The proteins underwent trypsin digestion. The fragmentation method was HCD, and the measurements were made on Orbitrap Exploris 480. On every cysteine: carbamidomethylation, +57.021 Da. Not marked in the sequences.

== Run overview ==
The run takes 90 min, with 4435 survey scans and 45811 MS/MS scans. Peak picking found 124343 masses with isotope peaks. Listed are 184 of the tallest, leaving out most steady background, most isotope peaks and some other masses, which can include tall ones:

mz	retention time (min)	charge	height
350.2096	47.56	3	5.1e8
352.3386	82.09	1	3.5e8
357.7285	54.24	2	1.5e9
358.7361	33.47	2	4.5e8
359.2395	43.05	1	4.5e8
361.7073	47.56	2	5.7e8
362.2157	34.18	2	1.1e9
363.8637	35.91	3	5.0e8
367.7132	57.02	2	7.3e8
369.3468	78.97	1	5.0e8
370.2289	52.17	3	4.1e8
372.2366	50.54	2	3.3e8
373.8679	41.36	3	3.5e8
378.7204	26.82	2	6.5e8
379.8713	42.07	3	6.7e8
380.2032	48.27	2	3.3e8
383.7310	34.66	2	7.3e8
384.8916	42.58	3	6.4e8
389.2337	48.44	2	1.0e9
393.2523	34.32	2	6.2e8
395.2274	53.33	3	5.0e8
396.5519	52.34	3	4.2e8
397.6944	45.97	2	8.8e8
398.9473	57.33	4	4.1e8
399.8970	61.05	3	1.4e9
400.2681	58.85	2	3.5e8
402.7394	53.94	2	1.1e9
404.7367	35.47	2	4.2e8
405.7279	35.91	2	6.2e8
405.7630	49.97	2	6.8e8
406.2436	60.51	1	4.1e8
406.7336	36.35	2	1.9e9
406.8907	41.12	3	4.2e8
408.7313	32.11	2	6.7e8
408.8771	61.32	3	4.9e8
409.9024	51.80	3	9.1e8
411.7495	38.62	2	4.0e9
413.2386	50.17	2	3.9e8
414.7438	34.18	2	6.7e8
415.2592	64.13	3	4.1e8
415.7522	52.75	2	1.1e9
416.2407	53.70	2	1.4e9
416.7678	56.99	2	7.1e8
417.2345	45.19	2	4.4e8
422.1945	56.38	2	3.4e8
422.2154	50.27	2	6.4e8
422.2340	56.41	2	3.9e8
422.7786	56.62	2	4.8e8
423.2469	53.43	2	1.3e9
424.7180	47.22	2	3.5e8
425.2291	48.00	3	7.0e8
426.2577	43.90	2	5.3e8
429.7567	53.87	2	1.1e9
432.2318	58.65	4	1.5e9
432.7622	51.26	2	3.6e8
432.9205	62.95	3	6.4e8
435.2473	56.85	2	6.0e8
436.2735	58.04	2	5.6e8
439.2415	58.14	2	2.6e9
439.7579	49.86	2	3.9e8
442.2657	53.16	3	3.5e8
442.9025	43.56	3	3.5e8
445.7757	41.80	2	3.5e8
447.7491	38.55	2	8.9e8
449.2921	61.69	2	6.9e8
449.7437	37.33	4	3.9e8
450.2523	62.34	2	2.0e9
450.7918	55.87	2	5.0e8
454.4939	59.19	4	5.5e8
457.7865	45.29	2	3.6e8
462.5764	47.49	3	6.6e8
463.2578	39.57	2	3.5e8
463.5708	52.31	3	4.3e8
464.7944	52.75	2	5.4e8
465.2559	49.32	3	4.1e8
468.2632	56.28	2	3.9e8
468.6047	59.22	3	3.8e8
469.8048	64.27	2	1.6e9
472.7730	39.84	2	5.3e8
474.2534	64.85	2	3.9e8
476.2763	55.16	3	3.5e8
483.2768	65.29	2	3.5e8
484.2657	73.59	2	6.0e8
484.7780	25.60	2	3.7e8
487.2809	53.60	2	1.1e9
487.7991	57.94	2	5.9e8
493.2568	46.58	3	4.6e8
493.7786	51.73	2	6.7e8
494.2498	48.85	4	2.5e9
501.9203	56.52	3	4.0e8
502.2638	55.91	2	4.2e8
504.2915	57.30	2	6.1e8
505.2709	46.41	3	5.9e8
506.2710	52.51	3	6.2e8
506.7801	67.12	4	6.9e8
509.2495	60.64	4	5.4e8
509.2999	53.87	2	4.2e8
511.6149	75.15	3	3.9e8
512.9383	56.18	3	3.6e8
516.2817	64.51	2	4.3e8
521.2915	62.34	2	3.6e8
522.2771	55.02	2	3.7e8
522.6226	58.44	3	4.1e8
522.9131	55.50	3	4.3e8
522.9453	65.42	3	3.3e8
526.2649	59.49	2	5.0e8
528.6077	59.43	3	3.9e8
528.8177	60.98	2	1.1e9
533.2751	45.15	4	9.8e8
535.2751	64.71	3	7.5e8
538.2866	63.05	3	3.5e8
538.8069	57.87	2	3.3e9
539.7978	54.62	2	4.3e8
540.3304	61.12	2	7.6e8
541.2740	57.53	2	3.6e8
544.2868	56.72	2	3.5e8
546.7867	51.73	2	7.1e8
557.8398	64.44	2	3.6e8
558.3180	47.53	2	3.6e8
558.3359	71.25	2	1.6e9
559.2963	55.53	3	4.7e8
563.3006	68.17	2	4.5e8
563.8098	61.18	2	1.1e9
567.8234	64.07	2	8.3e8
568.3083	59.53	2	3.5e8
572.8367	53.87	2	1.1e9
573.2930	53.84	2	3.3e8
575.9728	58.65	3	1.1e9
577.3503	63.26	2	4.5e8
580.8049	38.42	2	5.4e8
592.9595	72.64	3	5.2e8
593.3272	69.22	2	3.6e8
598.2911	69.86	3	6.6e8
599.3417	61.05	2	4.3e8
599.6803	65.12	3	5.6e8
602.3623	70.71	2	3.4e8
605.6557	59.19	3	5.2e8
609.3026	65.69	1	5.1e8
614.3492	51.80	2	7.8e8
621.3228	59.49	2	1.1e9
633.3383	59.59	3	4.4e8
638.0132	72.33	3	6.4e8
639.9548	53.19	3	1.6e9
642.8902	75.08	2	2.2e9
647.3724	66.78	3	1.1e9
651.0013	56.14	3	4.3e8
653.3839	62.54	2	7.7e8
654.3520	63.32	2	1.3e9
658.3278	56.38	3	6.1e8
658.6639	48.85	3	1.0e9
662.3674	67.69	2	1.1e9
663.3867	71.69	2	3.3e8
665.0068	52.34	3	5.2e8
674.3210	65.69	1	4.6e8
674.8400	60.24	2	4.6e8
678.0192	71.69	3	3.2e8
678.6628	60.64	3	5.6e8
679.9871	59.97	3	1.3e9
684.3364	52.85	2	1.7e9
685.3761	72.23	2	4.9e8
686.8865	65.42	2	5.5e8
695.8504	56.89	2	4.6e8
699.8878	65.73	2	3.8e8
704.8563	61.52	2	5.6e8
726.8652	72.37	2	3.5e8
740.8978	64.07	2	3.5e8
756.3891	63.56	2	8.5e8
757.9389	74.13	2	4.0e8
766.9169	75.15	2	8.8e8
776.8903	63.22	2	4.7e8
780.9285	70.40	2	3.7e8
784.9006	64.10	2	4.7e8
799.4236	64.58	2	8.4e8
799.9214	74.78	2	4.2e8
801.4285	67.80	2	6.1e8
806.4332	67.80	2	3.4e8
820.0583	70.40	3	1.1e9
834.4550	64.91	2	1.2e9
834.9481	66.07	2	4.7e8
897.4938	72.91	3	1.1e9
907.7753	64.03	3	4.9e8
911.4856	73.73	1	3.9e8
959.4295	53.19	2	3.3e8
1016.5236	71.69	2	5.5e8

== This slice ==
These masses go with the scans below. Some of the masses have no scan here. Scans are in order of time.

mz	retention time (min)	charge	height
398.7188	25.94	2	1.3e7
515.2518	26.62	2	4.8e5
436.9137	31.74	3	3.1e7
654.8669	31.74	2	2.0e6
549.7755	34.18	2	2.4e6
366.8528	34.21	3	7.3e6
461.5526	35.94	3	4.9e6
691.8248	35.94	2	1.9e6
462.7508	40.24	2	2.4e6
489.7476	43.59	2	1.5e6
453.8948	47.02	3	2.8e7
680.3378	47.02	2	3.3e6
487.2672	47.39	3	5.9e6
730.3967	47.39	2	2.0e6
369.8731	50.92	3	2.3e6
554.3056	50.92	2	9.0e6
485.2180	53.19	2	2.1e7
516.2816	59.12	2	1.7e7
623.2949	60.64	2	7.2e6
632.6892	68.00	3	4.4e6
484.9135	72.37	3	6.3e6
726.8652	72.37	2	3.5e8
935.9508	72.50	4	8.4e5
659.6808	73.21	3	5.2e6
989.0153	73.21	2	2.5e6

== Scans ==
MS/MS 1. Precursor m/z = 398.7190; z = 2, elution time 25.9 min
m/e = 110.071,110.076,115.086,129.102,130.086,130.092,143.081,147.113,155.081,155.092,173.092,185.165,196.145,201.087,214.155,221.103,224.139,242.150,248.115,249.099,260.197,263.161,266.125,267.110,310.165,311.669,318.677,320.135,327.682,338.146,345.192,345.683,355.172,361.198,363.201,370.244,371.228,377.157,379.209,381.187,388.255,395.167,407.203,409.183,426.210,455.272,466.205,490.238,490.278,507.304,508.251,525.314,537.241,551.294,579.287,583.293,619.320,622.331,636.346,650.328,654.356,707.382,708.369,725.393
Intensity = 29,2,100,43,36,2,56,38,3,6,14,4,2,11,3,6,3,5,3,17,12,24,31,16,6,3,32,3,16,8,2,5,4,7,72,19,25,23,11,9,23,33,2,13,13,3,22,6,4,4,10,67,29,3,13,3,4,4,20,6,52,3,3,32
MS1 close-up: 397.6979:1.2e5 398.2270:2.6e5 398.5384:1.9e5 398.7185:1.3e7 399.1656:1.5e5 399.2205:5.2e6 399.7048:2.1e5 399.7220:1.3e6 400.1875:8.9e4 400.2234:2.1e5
Assigned peaks:
147.113 y1
260.197 y2
388.255 y3
525.314 y4
263.161 y4(2+)
654.356 y5
327.682 y5(2+)
725.393 y6
363.201 y6(2+)
143.081 b2
409.183 b4
537.241 b5
650.328 b6
129.102 y1-18
130.086 y1-17
370.244 y3-18
371.228 y3-17
507.304 y4-18
636.346 y5-18
318.677 y5-18(2+)
707.382 y6-18
708.369 y6-17
115.086 a2
381.187 a4
622.331 a6
173.092 internal-AE-28
201.087 internal-AE
214.155 internal-QL-28
242.150 internal-QL
249.099 internal-EH-18
266.125 internal-HQ
267.110 internal-EH
320.135 internal-AEH-18
338.146 internal-AEH
377.157 internal-EHQ-18
379.209 internal-HQL
395.167 internal-EHQ
466.205 internal-AEHQ
508.251 internal-EHQL
110.071 Imm-H
Ranking: {"AAEHQLK": "almost certain"}

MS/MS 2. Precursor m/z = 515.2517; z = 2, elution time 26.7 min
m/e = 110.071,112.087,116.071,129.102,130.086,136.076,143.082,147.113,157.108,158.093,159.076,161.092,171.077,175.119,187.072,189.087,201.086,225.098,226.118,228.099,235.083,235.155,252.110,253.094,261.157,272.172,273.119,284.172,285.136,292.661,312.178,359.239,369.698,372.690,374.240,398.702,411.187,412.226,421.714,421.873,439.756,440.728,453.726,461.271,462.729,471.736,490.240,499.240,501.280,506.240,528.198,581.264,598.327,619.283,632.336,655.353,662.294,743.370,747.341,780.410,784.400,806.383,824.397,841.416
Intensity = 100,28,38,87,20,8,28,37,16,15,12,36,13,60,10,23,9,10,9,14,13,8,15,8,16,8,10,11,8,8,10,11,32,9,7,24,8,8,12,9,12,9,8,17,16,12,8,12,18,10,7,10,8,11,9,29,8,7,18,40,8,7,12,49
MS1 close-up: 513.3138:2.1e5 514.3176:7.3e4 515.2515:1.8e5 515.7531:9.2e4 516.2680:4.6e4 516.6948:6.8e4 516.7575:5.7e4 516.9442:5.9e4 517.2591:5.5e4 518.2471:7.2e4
Assigned peaks:
147.113 y1
261.157 y2
374.240 y3
461.271 y4
598.327 y5
655.353 y6
784.400 y7
841.416 y8
471.736 y9(2+)
189.087 b2
129.102 y1-18
130.086 y1-17
824.397 y8-17
462.729 y9-18(2+)
171.077 b2-18
228.099 b3-18
161.092 a2
110.071 Imm-H
Ranking: {"STGEGHSLNK": "almost certain"}

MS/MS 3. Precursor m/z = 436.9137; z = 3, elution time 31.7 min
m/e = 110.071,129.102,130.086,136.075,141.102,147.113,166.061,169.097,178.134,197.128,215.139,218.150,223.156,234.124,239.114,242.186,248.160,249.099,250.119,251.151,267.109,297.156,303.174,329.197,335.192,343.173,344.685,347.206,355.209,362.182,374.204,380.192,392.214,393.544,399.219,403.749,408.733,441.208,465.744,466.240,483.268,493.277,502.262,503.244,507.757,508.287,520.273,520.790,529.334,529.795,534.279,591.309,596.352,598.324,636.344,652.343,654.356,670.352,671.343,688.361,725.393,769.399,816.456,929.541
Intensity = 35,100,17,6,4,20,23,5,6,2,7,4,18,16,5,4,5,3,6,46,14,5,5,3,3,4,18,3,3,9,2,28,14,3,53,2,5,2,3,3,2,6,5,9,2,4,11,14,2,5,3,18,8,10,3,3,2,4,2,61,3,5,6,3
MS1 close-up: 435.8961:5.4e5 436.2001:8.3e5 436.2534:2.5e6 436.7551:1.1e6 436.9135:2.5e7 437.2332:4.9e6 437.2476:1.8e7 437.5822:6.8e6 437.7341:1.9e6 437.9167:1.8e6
Assigned peaks:
147.113 y1
248.160 y2
335.192 y3
392.214 y4
520.273 y5
591.309 y6
688.361 y7
344.685 y7(2+)
816.456 y8
408.733 y8(2+)
929.541 y9
529.795 y10(2+)
598.324 y11(2+)
399.219 y11(3+)
251.151 b2
380.192 b3
493.277 b4
129.102 y1-18
130.086 y1-17
374.204 y4-18
502.262 y5-18
503.244 y5-17
670.352 y7-18
520.790 y10-18(2+)
362.182 b3-18
223.156 a2
141.102 internal-PA-28
169.097 internal-PA
239.114 internal-HE-28
242.186 internal-LK
249.099 internal-HE-18
267.109 internal-HE
297.156 internal-PAQ
441.208 internal-PAQGS
508.287 internal-HELK
110.071 Imm-H
Ranking: {"LHELKPAQGSTK": "almost certain"}
Likely co-fragmented peptide: ARDPITAK (2+, m/z 436.25): y2 218.150, b3 343.173, y5 529.334, b6 654.356, b7 725.393

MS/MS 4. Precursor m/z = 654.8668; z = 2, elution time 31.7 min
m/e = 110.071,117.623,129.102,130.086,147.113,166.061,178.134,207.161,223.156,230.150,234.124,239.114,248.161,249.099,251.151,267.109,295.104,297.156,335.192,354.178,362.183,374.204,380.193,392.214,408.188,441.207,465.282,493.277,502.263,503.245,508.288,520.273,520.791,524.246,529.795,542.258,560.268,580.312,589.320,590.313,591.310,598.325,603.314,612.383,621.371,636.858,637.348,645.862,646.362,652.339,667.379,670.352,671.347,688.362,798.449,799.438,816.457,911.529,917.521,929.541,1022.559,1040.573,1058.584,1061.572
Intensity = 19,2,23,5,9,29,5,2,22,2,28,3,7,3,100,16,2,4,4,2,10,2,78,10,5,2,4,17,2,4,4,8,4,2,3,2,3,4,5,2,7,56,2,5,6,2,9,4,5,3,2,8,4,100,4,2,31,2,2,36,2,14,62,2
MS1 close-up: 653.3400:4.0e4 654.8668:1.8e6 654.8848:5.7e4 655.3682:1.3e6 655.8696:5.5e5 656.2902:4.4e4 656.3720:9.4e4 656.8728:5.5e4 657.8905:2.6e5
Same neutral mass as scan 3, in a different charge state and at about the same time. Shared peaks include scan 3's y4, y5, y6, y7, y8, y9, y10(2+) and y11(2+).
Assigned peaks:
147.113 y1
248.161 y2
335.192 y3
392.214 y4
520.273 y5
591.310 y6
688.362 y7
816.457 y8
929.541 y9
1058.584 y10
529.795 y10(2+)
598.325 y11(2+)
251.151 b2
380.193 b3
493.277 b4
621.371 b5
917.521 b8
1061.572 b10
129.102 y1-18
130.086 y1-17
230.150 y2-18
374.204 y4-18
502.263 y5-18
503.245 y5-17
670.352 y7-18
798.449 y8-18
799.438 y8-17
911.529 y9-18
1040.573 y10-18
520.791 y10-18(2+)
589.320 y11-18(2+)
362.183 b3-18
223.156 a2
465.282 a4
645.862 prec-18(2+)
239.114 internal-HE-28
249.099 internal-HE-18
267.109 internal-HE
297.156 internal-PAQ
354.178 internal-PAQG
441.207 internal-PAQGS
508.288 internal-HELK
542.258 internal-PAQGST
110.071 Imm-H
646.362 prec-18(2+) isotope
Ranking: {"LHELKPAQGSTK": "almost certain"}

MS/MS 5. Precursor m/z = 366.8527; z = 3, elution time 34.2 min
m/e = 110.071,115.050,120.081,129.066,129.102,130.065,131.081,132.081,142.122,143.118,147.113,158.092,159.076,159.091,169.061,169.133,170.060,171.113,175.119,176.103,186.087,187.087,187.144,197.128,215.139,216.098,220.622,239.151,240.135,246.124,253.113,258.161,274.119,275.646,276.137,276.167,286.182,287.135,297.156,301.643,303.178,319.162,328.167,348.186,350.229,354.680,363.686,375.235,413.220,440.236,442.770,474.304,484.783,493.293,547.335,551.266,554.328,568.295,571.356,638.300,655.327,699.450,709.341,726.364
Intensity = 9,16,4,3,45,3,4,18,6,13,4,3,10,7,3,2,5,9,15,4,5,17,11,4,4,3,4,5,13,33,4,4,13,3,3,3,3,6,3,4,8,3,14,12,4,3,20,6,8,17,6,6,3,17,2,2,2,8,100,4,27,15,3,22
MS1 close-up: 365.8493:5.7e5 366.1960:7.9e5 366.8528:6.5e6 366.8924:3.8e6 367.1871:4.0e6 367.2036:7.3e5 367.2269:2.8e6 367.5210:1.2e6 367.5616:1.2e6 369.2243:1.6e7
Assigned peaks:
175.119 y1
303.178 y2
440.236 y3
220.622 y3(2+)
568.295 y4
655.327 y5
328.167 y5(2+)
726.364 y6
363.686 y6(2+)
413.220 y7(2+)
274.119 b2
158.092 y1-17
551.266 y4-17
276.137 y4-17(2+)
638.300 y5-17
319.162 y5-18(2+)
709.341 y6-17
354.680 y6-18(2+)
246.124 a2
287.135 internal-ASQ
110.071 Imm-H
159.091 Imm-W
Ranking: {"SWVASQHQR": "almost certain"}
Likely co-fragmented peptide: ITGQKPVVTR (3+, m/z 366.89): b2 215.139, y2 276.167, y3 375.235, y4 474.304, y5 571.356, y6 699.450

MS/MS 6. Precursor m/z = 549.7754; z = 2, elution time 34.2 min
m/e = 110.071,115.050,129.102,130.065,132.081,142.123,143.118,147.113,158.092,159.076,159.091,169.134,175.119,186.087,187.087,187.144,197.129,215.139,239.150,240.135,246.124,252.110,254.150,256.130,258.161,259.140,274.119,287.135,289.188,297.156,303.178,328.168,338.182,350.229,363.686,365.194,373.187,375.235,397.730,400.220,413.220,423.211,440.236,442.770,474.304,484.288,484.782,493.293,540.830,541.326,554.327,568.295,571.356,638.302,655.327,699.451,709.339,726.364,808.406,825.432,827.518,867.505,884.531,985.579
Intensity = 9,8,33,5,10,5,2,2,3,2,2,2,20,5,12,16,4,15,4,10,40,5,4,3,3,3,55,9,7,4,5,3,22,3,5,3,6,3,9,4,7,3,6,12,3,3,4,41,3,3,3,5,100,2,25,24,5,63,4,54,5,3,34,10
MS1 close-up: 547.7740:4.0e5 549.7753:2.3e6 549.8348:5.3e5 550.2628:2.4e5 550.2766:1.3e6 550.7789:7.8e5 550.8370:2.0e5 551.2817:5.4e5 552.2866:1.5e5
The same neutral mass as scan 5, in a different charge state and at about the same time. Shared peaks include that scan's y2, y3, y4, y5, y5(2+), y6, y6(2+) and y7(2+).
Assigned peaks:
175.119 y1
303.178 y2
440.236 y3
568.295 y4
655.327 y5
328.168 y5(2+)
726.364 y6
363.686 y6(2+)
825.432 y7
413.220 y7(2+)
274.119 b2
373.187 b3
158.092 y1-17
423.211 y3-17
638.302 y5-17
709.339 y6-17
808.406 y7-17
246.124 a2
159.076 internal-AS
287.135 internal-ASQ
110.071 Imm-H
159.091 Imm-W
Ranking: {"SWVASQHQR": "almost certain"}
Likely co-fragmented peptide: ITGQKPVVTR (2+, m/z 549.83): b2 215.139, y3 375.235, b4 400.220, y4 474.304, y5 571.356, y6 699.451, y8 884.531, y9 985.579

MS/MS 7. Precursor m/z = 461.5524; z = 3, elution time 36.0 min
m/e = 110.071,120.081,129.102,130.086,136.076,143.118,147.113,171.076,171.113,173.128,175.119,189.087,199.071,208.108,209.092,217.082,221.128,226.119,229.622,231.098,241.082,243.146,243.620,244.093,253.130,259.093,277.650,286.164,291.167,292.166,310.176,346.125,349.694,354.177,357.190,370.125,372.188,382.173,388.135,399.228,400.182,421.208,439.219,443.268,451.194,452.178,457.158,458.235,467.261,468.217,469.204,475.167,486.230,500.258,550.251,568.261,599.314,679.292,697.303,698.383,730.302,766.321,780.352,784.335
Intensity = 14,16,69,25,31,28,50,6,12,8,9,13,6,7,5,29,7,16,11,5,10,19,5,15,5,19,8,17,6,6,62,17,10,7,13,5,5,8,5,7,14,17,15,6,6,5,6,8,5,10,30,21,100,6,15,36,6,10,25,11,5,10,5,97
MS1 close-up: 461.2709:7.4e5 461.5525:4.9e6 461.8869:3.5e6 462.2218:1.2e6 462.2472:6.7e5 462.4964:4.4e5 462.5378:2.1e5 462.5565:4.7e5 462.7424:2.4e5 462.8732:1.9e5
Assigned peaks:
147.113 y1
310.176 y2
439.219 y3
568.261 y4
697.303 y5
784.335 y6
243.146 b2
357.190 b3
486.230 b4
243.620 b4(2+)
599.314 b5
129.102 y1-18
130.086 y1-17
292.166 y2-18
421.208 y3-18
550.251 y4-18
679.292 y5-18
766.321 y6-18
226.119 b2-17
468.217 b4-18
469.204 b4-17
458.235 a4
189.087 internal-SE-28
199.071 internal-SE-18
217.082 internal-SE
231.098 internal-EE-28
241.082 internal-EE-18
244.093 internal-NE
259.093 internal-EE
346.125 internal-SEE
354.177 internal-KNE-18
370.125 internal-EEE-18
372.188 internal-KNE
388.135 internal-EEE
475.167 internal-SEEE
136.076 Imm-Y
Ranking: {"NKNEISEEEYK": "almost certain"}

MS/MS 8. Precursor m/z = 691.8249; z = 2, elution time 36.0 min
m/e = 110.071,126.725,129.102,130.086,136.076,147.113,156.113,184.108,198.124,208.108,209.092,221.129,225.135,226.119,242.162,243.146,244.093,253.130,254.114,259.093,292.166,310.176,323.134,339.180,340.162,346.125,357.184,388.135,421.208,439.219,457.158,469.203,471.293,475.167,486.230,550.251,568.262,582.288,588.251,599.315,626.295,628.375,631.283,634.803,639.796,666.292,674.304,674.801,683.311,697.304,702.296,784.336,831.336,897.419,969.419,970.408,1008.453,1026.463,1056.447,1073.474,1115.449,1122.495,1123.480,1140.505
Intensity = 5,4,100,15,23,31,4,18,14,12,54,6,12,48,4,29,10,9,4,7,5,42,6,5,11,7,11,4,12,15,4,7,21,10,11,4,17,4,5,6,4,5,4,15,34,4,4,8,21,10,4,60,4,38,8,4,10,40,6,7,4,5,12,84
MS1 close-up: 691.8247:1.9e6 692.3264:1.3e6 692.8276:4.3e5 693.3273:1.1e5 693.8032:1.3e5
Same neutral mass as scan 7, at another charge and at about the same time. The peaks in common include that scan's b4, b5, y1, y2, y3, y4, y5 and y6.
Assigned peaks:
147.113 y1
310.176 y2
439.219 y3
568.262 y4
697.304 y5
784.336 y6
897.419 y7
1026.463 y8
1140.505 y9
634.803 y10(2+)
243.146 b2
486.230 b4
599.315 b5
1073.474 b9
129.102 y1-18
130.086 y1-17
292.166 y2-18
421.208 y3-18
550.251 y4-18
1008.453 y8-18
1122.495 y9-18
1123.480 y9-17
626.295 y10-17(2+)
225.135 b2-18
226.119 b2-17
339.180 b3-18
340.162 b3-17
469.203 b4-17
582.288 b5-17
1056.447 b9-17
683.311 prec-17(2+)
244.093 internal-NE
259.093 internal-EE
346.125 internal-SEE
388.135 internal-EEE
475.167 internal-SEEE
136.076 Imm-Y
Ranking: {"NKNEISEEEYK": "almost certain"}

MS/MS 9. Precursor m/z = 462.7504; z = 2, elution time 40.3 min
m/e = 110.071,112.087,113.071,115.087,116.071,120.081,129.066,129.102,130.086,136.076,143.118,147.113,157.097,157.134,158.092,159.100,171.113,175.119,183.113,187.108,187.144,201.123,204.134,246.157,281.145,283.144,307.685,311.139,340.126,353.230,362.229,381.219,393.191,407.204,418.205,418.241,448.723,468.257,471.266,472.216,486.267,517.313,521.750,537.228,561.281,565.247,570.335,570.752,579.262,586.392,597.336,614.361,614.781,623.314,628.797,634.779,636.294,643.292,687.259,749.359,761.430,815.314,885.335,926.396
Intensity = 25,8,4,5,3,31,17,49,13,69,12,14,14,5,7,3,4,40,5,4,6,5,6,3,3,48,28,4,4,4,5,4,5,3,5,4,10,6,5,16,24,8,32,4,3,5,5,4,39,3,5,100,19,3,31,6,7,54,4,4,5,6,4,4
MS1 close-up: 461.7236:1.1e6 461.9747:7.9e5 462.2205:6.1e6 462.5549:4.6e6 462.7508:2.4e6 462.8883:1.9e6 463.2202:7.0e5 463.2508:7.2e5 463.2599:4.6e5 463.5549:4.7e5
Assigned peaks:
147.113 y1
418.241 y3
517.313 y4
614.361 y5
307.685 y5(2+)
761.430 y6
381.219 y6(2+)
311.139 b2
129.102 y1-18
130.086 y1-17
597.336 y5-17
283.144 a2
353.230 internal-PVR
468.257 internal-PVRD
112.087 Imm-R-17
120.081 Imm-F
136.076 Imm-Y
Ranking: {"YFPVRDK": "highly likely"}

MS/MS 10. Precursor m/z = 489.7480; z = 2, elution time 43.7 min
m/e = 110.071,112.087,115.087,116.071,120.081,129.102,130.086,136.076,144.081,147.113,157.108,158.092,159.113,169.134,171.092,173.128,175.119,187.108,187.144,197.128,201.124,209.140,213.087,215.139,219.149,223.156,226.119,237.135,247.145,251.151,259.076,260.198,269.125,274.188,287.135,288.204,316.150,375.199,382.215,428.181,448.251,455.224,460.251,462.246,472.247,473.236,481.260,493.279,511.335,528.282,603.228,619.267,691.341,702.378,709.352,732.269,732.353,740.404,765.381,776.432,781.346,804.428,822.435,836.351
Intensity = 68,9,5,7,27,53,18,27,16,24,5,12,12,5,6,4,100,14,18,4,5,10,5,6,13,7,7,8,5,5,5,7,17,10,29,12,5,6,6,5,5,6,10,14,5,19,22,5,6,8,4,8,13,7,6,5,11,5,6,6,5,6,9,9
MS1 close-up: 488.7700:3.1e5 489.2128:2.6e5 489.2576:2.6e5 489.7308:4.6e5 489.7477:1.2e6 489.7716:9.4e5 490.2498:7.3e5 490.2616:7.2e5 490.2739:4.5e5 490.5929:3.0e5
Assigned peaks:
147.113 y1
260.198 y2
732.353 y7
247.145 b2
129.102 y1-18
130.086 y1-17
219.149 a2
120.081 Imm-F
Ranking: {"VFNGEGDIK": "less likely", "VFIDENNK": "less likely"}

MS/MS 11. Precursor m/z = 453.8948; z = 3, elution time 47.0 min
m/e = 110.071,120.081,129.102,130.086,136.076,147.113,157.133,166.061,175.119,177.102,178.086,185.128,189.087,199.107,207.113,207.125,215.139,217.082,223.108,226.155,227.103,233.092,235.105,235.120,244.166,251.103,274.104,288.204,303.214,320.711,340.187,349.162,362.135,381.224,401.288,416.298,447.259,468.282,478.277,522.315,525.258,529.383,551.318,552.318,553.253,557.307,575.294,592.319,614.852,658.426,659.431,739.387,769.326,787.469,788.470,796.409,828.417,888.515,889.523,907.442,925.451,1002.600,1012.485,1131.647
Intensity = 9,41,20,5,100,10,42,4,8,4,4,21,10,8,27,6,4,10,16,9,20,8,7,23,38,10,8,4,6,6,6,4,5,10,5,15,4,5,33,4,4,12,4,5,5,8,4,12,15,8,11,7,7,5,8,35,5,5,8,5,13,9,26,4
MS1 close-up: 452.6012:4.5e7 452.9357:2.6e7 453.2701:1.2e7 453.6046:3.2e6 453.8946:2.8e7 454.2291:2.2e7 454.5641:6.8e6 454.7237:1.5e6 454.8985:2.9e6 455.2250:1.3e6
Assigned peaks:
147.113 y1
244.166 y2
381.224 y3
478.277 y4
592.319 y5
739.387 y6
796.409 y7
925.451 y8
1012.485 y9
185.128 b2
129.102 y1-18
130.086 y1-17
575.294 y5-17
907.442 y8-18
157.133 a2
189.087 internal-SE-28
207.125 internal-PH-28
217.082 internal-SE
223.108 internal-YS-28
233.092 internal-YS-18
235.120 internal-PH
251.103 internal-YS
274.104 internal-SEG
349.162 internal-NPH
110.071 Imm-H
120.081 Imm-F
136.076 Imm-Y
Ranking: {"LAYSEGFNPHPK": "almost certain"}
Likely co-fragmented peptide: KPELTEELIRK (3+, m/z 452.60): b2 226.155, y2 303.214, y3 416.298, b4 468.282, y4 529.383, y5 658.426, y6 787.469, y7 888.515

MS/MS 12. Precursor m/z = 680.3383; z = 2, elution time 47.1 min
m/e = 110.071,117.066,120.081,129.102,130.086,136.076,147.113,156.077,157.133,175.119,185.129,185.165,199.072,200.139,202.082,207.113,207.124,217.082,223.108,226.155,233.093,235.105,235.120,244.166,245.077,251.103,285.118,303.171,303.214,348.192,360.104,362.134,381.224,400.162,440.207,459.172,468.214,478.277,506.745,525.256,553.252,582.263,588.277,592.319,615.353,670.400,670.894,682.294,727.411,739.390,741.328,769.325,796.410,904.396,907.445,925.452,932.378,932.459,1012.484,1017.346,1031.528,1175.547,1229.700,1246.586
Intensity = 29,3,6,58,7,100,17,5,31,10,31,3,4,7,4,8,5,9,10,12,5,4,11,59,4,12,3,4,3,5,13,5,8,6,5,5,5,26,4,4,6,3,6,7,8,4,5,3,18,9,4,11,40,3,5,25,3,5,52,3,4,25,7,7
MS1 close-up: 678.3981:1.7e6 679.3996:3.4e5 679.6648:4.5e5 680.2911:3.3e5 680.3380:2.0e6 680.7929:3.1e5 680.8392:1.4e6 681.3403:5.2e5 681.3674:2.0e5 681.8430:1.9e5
Same neutral mass as scan 11, at another charge and at about the same time. The peaks in common include that scan's y2, y3, y4, y5, y6, y7, y8 and y9.
Assigned peaks:
147.113 y1
244.166 y2
381.224 y3
478.277 y4
592.319 y5
739.390 y6
796.410 y7
925.452 y8
1012.484 y9
506.745 y9(2+)
1175.547 y10
588.277 y10(2+)
1246.586 y11
185.129 b2
348.192 b3
129.102 y1-18
130.086 y1-17
226.155 y2-18
907.445 y8-18
157.133 a2
199.072 internal-SE-18
207.124 internal-PH-28
217.082 internal-SE
223.108 internal-YS-28
233.093 internal-YS-18
235.120 internal-PH
251.103 internal-YS
110.071 Imm-H
120.081 Imm-F
136.076 Imm-Y
Ranking: {"LAYSEGFNPHPK": "almost certain"}

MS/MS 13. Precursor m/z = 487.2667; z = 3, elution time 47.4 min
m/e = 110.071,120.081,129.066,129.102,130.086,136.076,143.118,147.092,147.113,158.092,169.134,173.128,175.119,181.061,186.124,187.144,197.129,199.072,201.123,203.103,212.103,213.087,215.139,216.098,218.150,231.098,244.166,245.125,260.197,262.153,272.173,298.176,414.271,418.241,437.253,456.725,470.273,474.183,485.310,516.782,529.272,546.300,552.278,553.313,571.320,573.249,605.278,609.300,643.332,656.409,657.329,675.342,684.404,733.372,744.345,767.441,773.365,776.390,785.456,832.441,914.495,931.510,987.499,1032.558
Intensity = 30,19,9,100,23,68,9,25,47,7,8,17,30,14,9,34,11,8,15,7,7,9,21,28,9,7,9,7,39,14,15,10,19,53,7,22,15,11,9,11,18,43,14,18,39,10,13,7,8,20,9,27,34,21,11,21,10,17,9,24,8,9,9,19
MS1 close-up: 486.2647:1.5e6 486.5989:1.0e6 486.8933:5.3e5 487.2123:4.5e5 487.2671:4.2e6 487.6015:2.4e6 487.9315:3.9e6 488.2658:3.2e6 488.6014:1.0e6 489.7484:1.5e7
Assigned peaks:
175.119 y1
262.153 y2
418.241 y4
546.300 y5
675.342 y6
776.390 y7
470.273 b4
571.320 b5
684.404 b6
785.456 b7
914.495 b8
158.092 y1-17
245.125 y2-17
529.272 y5-17
657.329 y6-18
553.313 b5-18
767.441 b7-18
656.409 a6
Ranking: {"DRVVTLTEQGVSR": "almost certain"}
Likely co-fragmented peptide: SQTLTVVKDDDIK (3+, m/z 487.93): y1 147.113, b2 216.098, y2 260.197, y5 605.278, y6 733.372, y7 832.441, y8 931.510, y9 1032.558

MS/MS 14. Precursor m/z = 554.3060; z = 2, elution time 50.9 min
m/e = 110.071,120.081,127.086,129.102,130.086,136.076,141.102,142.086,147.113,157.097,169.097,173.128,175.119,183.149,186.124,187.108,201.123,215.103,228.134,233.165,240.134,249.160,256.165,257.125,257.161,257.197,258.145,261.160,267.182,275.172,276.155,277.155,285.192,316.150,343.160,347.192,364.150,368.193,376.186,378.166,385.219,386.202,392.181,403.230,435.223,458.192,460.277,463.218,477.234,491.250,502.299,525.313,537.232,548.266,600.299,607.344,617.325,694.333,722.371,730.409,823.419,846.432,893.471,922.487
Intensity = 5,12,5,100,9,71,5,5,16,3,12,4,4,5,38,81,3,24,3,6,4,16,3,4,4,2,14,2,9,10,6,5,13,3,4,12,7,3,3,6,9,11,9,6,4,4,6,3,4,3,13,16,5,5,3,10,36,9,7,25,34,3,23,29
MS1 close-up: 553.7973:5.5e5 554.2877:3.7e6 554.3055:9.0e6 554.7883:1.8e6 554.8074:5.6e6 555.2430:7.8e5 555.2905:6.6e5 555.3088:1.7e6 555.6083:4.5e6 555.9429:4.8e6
Assigned peaks:
147.113 y1
276.155 y2
347.192 y3
460.277 y4
607.344 y5
722.371 y6
823.419 y7
922.487 y8
186.124 b2
285.192 b3
129.102 y1-18
130.086 y1-17
258.145 y2-18
169.097 b2-17
267.182 b3-18
257.197 a3
316.150 internal-VTD
364.150 internal-TDF
376.186 internal-DFL
463.218 internal-VTDF
477.234 internal-TDFL
120.081 Imm-F
Ranking: {"GKVTDFLAEK": "almost certain"}

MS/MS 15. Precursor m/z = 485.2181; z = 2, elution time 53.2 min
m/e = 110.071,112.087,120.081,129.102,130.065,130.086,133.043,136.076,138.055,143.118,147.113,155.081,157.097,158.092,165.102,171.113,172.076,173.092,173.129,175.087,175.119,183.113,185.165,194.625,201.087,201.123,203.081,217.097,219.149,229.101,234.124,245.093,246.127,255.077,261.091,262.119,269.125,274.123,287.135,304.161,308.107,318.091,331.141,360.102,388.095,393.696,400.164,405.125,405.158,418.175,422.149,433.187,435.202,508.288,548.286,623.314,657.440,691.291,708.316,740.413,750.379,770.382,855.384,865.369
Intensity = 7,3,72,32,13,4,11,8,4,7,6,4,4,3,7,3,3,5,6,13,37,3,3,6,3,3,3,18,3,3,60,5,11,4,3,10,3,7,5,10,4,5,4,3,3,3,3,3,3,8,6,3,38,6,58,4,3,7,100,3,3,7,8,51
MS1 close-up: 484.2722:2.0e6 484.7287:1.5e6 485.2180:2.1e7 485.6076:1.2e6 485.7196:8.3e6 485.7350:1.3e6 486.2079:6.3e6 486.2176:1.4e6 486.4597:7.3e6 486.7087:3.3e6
Assigned peaks:
175.119 y1
304.161 y2
435.202 y3
548.286 y4
708.316 y5
855.384 y6
262.119 b2
422.149 b3
158.092 y1-17
287.135 y2-17
418.175 y3-17
691.291 y5-17
245.093 b2-17
405.125 b3-17
234.124 a2
246.127 internal-CI-28
261.091 internal-ME
274.123 internal-CI
308.107 internal-FC
112.087 Imm-R-17
120.081 Imm-F
133.043 Imm-C(cam)
Ranking: {"NFCIMER": "almost certain"}

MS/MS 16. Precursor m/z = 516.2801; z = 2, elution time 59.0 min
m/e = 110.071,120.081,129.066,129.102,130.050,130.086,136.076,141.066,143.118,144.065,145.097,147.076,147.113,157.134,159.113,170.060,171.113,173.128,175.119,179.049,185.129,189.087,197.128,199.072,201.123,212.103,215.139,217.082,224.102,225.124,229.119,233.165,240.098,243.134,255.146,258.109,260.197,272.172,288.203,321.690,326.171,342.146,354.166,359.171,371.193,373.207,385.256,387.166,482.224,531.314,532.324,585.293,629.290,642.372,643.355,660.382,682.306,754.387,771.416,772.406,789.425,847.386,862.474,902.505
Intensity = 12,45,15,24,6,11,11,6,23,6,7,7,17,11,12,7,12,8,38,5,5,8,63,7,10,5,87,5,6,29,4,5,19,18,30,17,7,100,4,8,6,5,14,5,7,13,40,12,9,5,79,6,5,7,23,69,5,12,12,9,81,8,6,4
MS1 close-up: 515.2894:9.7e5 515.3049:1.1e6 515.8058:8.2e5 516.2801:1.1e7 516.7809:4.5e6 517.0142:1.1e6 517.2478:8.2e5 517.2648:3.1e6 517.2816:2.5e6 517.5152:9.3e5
Assigned peaks:
175.119 y1
272.172 y2
385.256 y3
532.324 y4
660.382 y5
789.425 y6
902.505 y7
243.134 b2
255.146 y2-17
643.355 y5-17
771.416 y6-18
225.124 b2-18
354.166 b3-18
482.224 b4-18
629.290 b5-18
215.139 a2
240.098 internal-EQ-18
258.109 internal-EQ
371.193 internal-LEQ
120.081 Imm-F
Ranking: {"ELEQFLPR": "almost certain"}

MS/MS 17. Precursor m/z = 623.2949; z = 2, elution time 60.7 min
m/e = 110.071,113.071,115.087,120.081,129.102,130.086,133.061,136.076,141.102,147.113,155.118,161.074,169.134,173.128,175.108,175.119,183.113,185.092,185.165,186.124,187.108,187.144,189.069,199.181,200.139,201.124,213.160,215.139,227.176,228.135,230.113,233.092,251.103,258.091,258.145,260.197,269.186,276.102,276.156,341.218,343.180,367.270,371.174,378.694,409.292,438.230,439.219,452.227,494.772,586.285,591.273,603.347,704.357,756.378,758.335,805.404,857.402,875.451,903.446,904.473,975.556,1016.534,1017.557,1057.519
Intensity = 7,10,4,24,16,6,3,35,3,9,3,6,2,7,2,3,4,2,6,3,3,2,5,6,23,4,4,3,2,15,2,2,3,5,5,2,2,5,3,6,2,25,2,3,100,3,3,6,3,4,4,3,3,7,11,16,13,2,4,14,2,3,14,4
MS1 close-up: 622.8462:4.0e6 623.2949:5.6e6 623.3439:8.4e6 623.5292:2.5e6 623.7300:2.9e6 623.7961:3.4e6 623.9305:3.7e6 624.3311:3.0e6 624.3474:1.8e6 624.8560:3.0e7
Assigned peaks:
147.113 y1
276.156 y2
439.219 y3
586.285 y4
758.335 y6
857.402 y7
1057.519 y9
189.069 b2
276.102 b3
129.102 y1-18
130.086 y1-17
258.145 y2-18
258.091 b3-18
371.174 b4-18
161.074 a2
120.081 Imm-F
136.076 Imm-Y
Ranking: {"GMSIVGDFYEK": "almost certain"}

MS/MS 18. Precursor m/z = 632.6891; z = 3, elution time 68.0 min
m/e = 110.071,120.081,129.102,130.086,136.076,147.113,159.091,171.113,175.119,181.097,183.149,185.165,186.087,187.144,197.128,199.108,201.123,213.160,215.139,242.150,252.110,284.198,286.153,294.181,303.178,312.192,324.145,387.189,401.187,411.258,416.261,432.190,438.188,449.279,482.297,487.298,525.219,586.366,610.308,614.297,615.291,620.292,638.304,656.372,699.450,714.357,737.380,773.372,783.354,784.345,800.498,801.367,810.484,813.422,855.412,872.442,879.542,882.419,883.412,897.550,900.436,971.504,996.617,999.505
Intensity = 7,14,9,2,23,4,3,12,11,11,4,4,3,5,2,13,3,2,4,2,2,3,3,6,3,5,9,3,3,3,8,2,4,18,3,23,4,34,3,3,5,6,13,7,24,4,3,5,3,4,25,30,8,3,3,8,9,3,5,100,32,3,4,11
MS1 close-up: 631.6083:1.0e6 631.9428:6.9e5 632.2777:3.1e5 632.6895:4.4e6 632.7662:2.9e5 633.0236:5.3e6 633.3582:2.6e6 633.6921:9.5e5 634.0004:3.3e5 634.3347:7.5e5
Assigned peaks:
175.119 y1
303.178 y2
416.261 y3
487.298 y4
586.366 y5
699.450 y6
800.498 y7
897.550 y8
449.279 y8(2+)
996.617 y9
324.145 b2
438.188 b3
525.219 b4
638.304 b5
801.367 b6
401.187 b6(2+)
900.436 b7
999.505 b8
286.153 y2-17
879.542 y8-18
620.292 b5-18
783.354 b6-18
784.345 b6-17
882.419 b7-18
883.412 b7-17
610.308 a5
773.372 a6
872.442 a7
971.504 a8
171.113 internal-VA
181.097 internal-PT-18
185.165 internal-IV-28
187.144 internal-TI-28
197.128 internal-VP
199.108 internal-PT
201.123 internal-SL
213.160 internal-IV
215.139 internal-TI
242.150 internal-LQ
252.110 internal-HN
284.198 internal-IVA
294.181 internal-PTI-18
312.192 internal-PTI
411.258 internal-VPTI
482.297 internal-PTIVA
110.071 Imm-H
136.076 Imm-Y
159.091 Imm-W
Ranking: {"WHNSLYVVPTIVALQR": "almost certain"}

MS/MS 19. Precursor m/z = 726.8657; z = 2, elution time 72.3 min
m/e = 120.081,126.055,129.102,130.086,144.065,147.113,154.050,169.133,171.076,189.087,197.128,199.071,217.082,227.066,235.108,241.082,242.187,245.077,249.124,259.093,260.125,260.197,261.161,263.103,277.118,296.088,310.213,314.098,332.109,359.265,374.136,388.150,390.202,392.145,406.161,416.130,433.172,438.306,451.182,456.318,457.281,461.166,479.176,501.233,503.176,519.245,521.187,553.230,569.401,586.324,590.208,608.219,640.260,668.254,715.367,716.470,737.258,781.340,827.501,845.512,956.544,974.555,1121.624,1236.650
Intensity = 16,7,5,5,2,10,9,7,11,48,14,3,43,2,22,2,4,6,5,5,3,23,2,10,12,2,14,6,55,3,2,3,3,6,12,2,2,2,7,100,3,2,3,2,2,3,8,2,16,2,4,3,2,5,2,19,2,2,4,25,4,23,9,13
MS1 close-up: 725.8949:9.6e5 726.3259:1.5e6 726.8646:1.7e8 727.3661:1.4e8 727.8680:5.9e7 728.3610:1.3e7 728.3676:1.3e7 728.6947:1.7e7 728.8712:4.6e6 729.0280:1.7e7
Assigned peaks:
147.113 y1
260.197 y2
359.265 y3
456.318 y4
569.401 y5
716.470 y6
845.512 y7
974.555 y8
1121.624 y9
1236.650 y10
217.082 b2
332.109 b3
479.176 b4
608.219 b5
737.258 b6
129.102 y1-18
130.086 y1-17
242.187 y2-18
438.306 y4-18
827.501 y7-18
956.544 y8-18
199.071 b2-18
314.098 b3-18
461.166 b4-18
590.208 b5-18
189.087 a2
451.182 a4
169.133 internal-PV-28
197.128 internal-PV
227.066 internal-ED-18
235.108 internal-DF-28
241.082 internal-EE-18
245.077 internal-ED
249.124 internal-FE-28
259.093 internal-EE
261.161 internal-FL
263.103 internal-DF
277.118 internal-FE
310.213 internal-LPV
374.136 internal-EDF-18
388.150 internal-FEE-18
390.202 internal-EFL
392.145 internal-EDF
406.161 internal-FEE
457.281 internal-FLPV
519.245 internal-EEFL
521.187 internal-EDFE
553.230 internal-FEEF
120.081 Imm-F
Ranking: {"SEDFEEFLPVLK": "almost certain"}

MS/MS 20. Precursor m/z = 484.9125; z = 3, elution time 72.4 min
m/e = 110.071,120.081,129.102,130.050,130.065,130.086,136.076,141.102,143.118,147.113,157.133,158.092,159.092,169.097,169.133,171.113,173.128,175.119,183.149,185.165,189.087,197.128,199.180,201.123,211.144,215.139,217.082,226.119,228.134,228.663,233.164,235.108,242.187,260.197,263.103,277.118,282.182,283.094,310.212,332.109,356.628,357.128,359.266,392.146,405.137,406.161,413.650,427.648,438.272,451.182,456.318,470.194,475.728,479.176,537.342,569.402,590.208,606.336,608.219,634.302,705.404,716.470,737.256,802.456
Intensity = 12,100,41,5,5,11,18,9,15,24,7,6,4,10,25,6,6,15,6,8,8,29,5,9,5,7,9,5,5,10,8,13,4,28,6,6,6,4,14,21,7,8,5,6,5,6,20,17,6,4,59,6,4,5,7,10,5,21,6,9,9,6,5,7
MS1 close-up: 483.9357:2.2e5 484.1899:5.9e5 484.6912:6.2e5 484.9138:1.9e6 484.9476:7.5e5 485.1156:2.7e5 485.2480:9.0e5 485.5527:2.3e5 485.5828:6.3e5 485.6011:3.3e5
The same neutral mass as scan 19, in a different charge state and at about the same time. The peaks in common include that scan's b5, b6, y1, y2, y3, y4, y5 and y6.
Assigned peaks:
147.113 y1
260.197 y2
359.266 y3
456.318 y4
228.663 y4(2+)
569.402 y5
716.470 y6
217.082 b2
332.109 b3
479.176 b4
608.219 b5
737.256 b6
129.102 y1-18
130.086 y1-17
242.187 y2-18
590.208 b5-18
189.087 a2
451.182 a4
169.133 internal-PV-28
183.149 internal-LP-28
197.128 internal-PV
211.144 internal-LP
235.108 internal-DF-28
263.103 internal-DF
277.118 internal-FE
310.212 internal-LPV
392.146 internal-EDF
406.161 internal-FEE
120.081 Imm-F
Ranking: {"SEDFEEFLPVLK": "almost certain"}

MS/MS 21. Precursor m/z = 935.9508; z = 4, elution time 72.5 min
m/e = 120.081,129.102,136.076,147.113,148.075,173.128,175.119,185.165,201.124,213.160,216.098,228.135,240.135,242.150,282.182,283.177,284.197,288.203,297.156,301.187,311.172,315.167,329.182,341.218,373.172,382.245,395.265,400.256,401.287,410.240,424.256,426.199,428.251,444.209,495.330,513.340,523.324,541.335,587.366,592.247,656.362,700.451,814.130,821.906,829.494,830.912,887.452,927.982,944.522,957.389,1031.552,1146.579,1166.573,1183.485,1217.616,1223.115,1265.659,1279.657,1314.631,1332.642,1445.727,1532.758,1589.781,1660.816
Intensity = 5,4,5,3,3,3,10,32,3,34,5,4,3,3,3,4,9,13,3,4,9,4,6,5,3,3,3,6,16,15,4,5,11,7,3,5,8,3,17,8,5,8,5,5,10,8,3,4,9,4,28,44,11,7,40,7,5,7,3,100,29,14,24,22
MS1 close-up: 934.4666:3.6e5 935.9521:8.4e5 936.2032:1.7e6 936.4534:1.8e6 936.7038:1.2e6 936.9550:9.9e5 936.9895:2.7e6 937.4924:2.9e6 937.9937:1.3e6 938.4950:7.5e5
Assigned peaks:
147.113 y1
957.389 y9
1183.485 y11
592.247 y11(2+)
228.135 b2
1166.573 b20(2+)
1223.115 b21(2+)
1279.657 b22(2+)
1660.816 b29(2+)
129.102 y1-18
329.182 a3
120.081 Imm-F
Ranking: {"VQEIFREEGSDAWFLRPAAELLPEGFTCACGGK": "about even"}

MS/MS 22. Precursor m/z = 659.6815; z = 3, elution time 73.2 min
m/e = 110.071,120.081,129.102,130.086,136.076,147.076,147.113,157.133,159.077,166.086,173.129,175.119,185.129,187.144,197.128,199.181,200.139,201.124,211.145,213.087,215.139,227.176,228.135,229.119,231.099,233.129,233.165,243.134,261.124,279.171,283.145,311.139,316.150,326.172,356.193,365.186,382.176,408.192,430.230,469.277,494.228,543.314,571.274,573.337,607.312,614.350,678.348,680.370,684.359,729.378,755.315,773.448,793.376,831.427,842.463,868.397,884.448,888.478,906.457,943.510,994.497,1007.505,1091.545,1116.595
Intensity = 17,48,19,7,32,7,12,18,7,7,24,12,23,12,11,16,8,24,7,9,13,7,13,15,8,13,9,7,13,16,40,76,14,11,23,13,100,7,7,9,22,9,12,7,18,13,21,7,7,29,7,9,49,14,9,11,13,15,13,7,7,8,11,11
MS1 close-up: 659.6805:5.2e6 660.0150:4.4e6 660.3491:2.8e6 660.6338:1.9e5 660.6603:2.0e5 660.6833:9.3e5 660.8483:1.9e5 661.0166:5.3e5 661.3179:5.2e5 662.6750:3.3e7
Assigned peaks:
147.113 y1
365.186 y3
494.228 y4
607.312 y5
678.348 y6
793.376 y7
906.457 y8
1007.505 y9
228.135 b2
356.193 b3
469.277 b4
129.102 y1-18
130.086 y1-17
201.124 y2-17
430.230 y4-64
543.314 y5-64
614.350 y6-64
729.378 y7-64
842.463 y8-64
943.510 y9-64
200.139 a2
Ranking: {"LNQIGTLTETLDAIEM[+15.9949]AK": "almost certain"}

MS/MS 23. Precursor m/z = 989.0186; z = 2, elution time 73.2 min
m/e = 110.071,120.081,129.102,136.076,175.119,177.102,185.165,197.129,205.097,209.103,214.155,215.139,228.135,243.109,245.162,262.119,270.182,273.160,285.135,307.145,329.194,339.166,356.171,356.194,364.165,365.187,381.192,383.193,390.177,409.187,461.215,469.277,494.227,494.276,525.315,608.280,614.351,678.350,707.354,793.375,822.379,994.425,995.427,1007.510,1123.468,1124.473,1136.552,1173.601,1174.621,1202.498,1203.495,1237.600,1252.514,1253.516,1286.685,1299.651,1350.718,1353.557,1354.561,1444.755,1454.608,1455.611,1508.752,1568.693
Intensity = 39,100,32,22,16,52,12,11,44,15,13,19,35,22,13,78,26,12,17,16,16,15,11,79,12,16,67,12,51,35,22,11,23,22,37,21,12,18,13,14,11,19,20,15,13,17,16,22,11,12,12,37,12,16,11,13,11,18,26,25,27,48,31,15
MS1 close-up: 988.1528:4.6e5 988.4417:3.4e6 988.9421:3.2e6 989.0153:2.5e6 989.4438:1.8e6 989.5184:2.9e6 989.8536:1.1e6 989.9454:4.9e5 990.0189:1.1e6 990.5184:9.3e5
Same neutral mass as scan 22, at another charge and at about the same time. Recurring here: that scan's b2, b3, b4, y3, y4, y6, y7 and y9.
Assigned peaks:
365.187 y3
494.227 y4
678.350 y6
793.375 y7
1007.510 y9
1136.552 y10
1237.600 y11
1508.752 y14
228.135 b2
356.194 b3
469.277 b4
129.102 y1-18
614.351 y6-64
1173.601 y11-64
1286.685 y12-64
1444.755 y14-64
339.166 b3-17
Ranking: {"LNQIGTLTETLDAIEM[+15.9949]AK": "almost certain"}

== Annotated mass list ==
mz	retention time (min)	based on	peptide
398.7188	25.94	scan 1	AAEHQLK
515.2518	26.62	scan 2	STGEGHSLNK
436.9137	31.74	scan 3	LHELKPAQGSTK
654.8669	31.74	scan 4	LHELKPAQGSTK
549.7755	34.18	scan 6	SWVASQHQR
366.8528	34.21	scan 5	SWVASQHQR
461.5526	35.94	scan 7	NKNEISEEEYK
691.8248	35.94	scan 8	NKNEISEEEYK
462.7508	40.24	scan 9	YFPVRDK
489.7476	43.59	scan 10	VFNGEGDIK (only a guess)
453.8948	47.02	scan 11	LAYSEGFNPHPK
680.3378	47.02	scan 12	LAYSEGFNPHPK
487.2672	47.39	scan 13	DRVVTLTEQGVSR
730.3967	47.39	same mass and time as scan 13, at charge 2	DRVVTLTEQGVSR
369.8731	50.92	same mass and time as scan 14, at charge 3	GKVTDFLAEK
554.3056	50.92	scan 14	GKVTDFLAEK
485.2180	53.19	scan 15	NFCIMER
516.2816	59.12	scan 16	ELEQFLPR
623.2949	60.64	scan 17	GMSIVGDFYEK
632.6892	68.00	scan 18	WHNSLYVVPTIVALQR
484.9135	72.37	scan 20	SEDFEEFLPVLK
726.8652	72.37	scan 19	SEDFEEFLPVLK
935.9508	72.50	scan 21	VQEIFREEGSDAWFLRPAAELLPEGFTCACGGK (uncertain)
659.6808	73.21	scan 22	LNQIGTLTETLDAIEM[+15.9949]AK
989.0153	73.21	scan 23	LNQIGTLTETLDAIEM[+15.9949]AK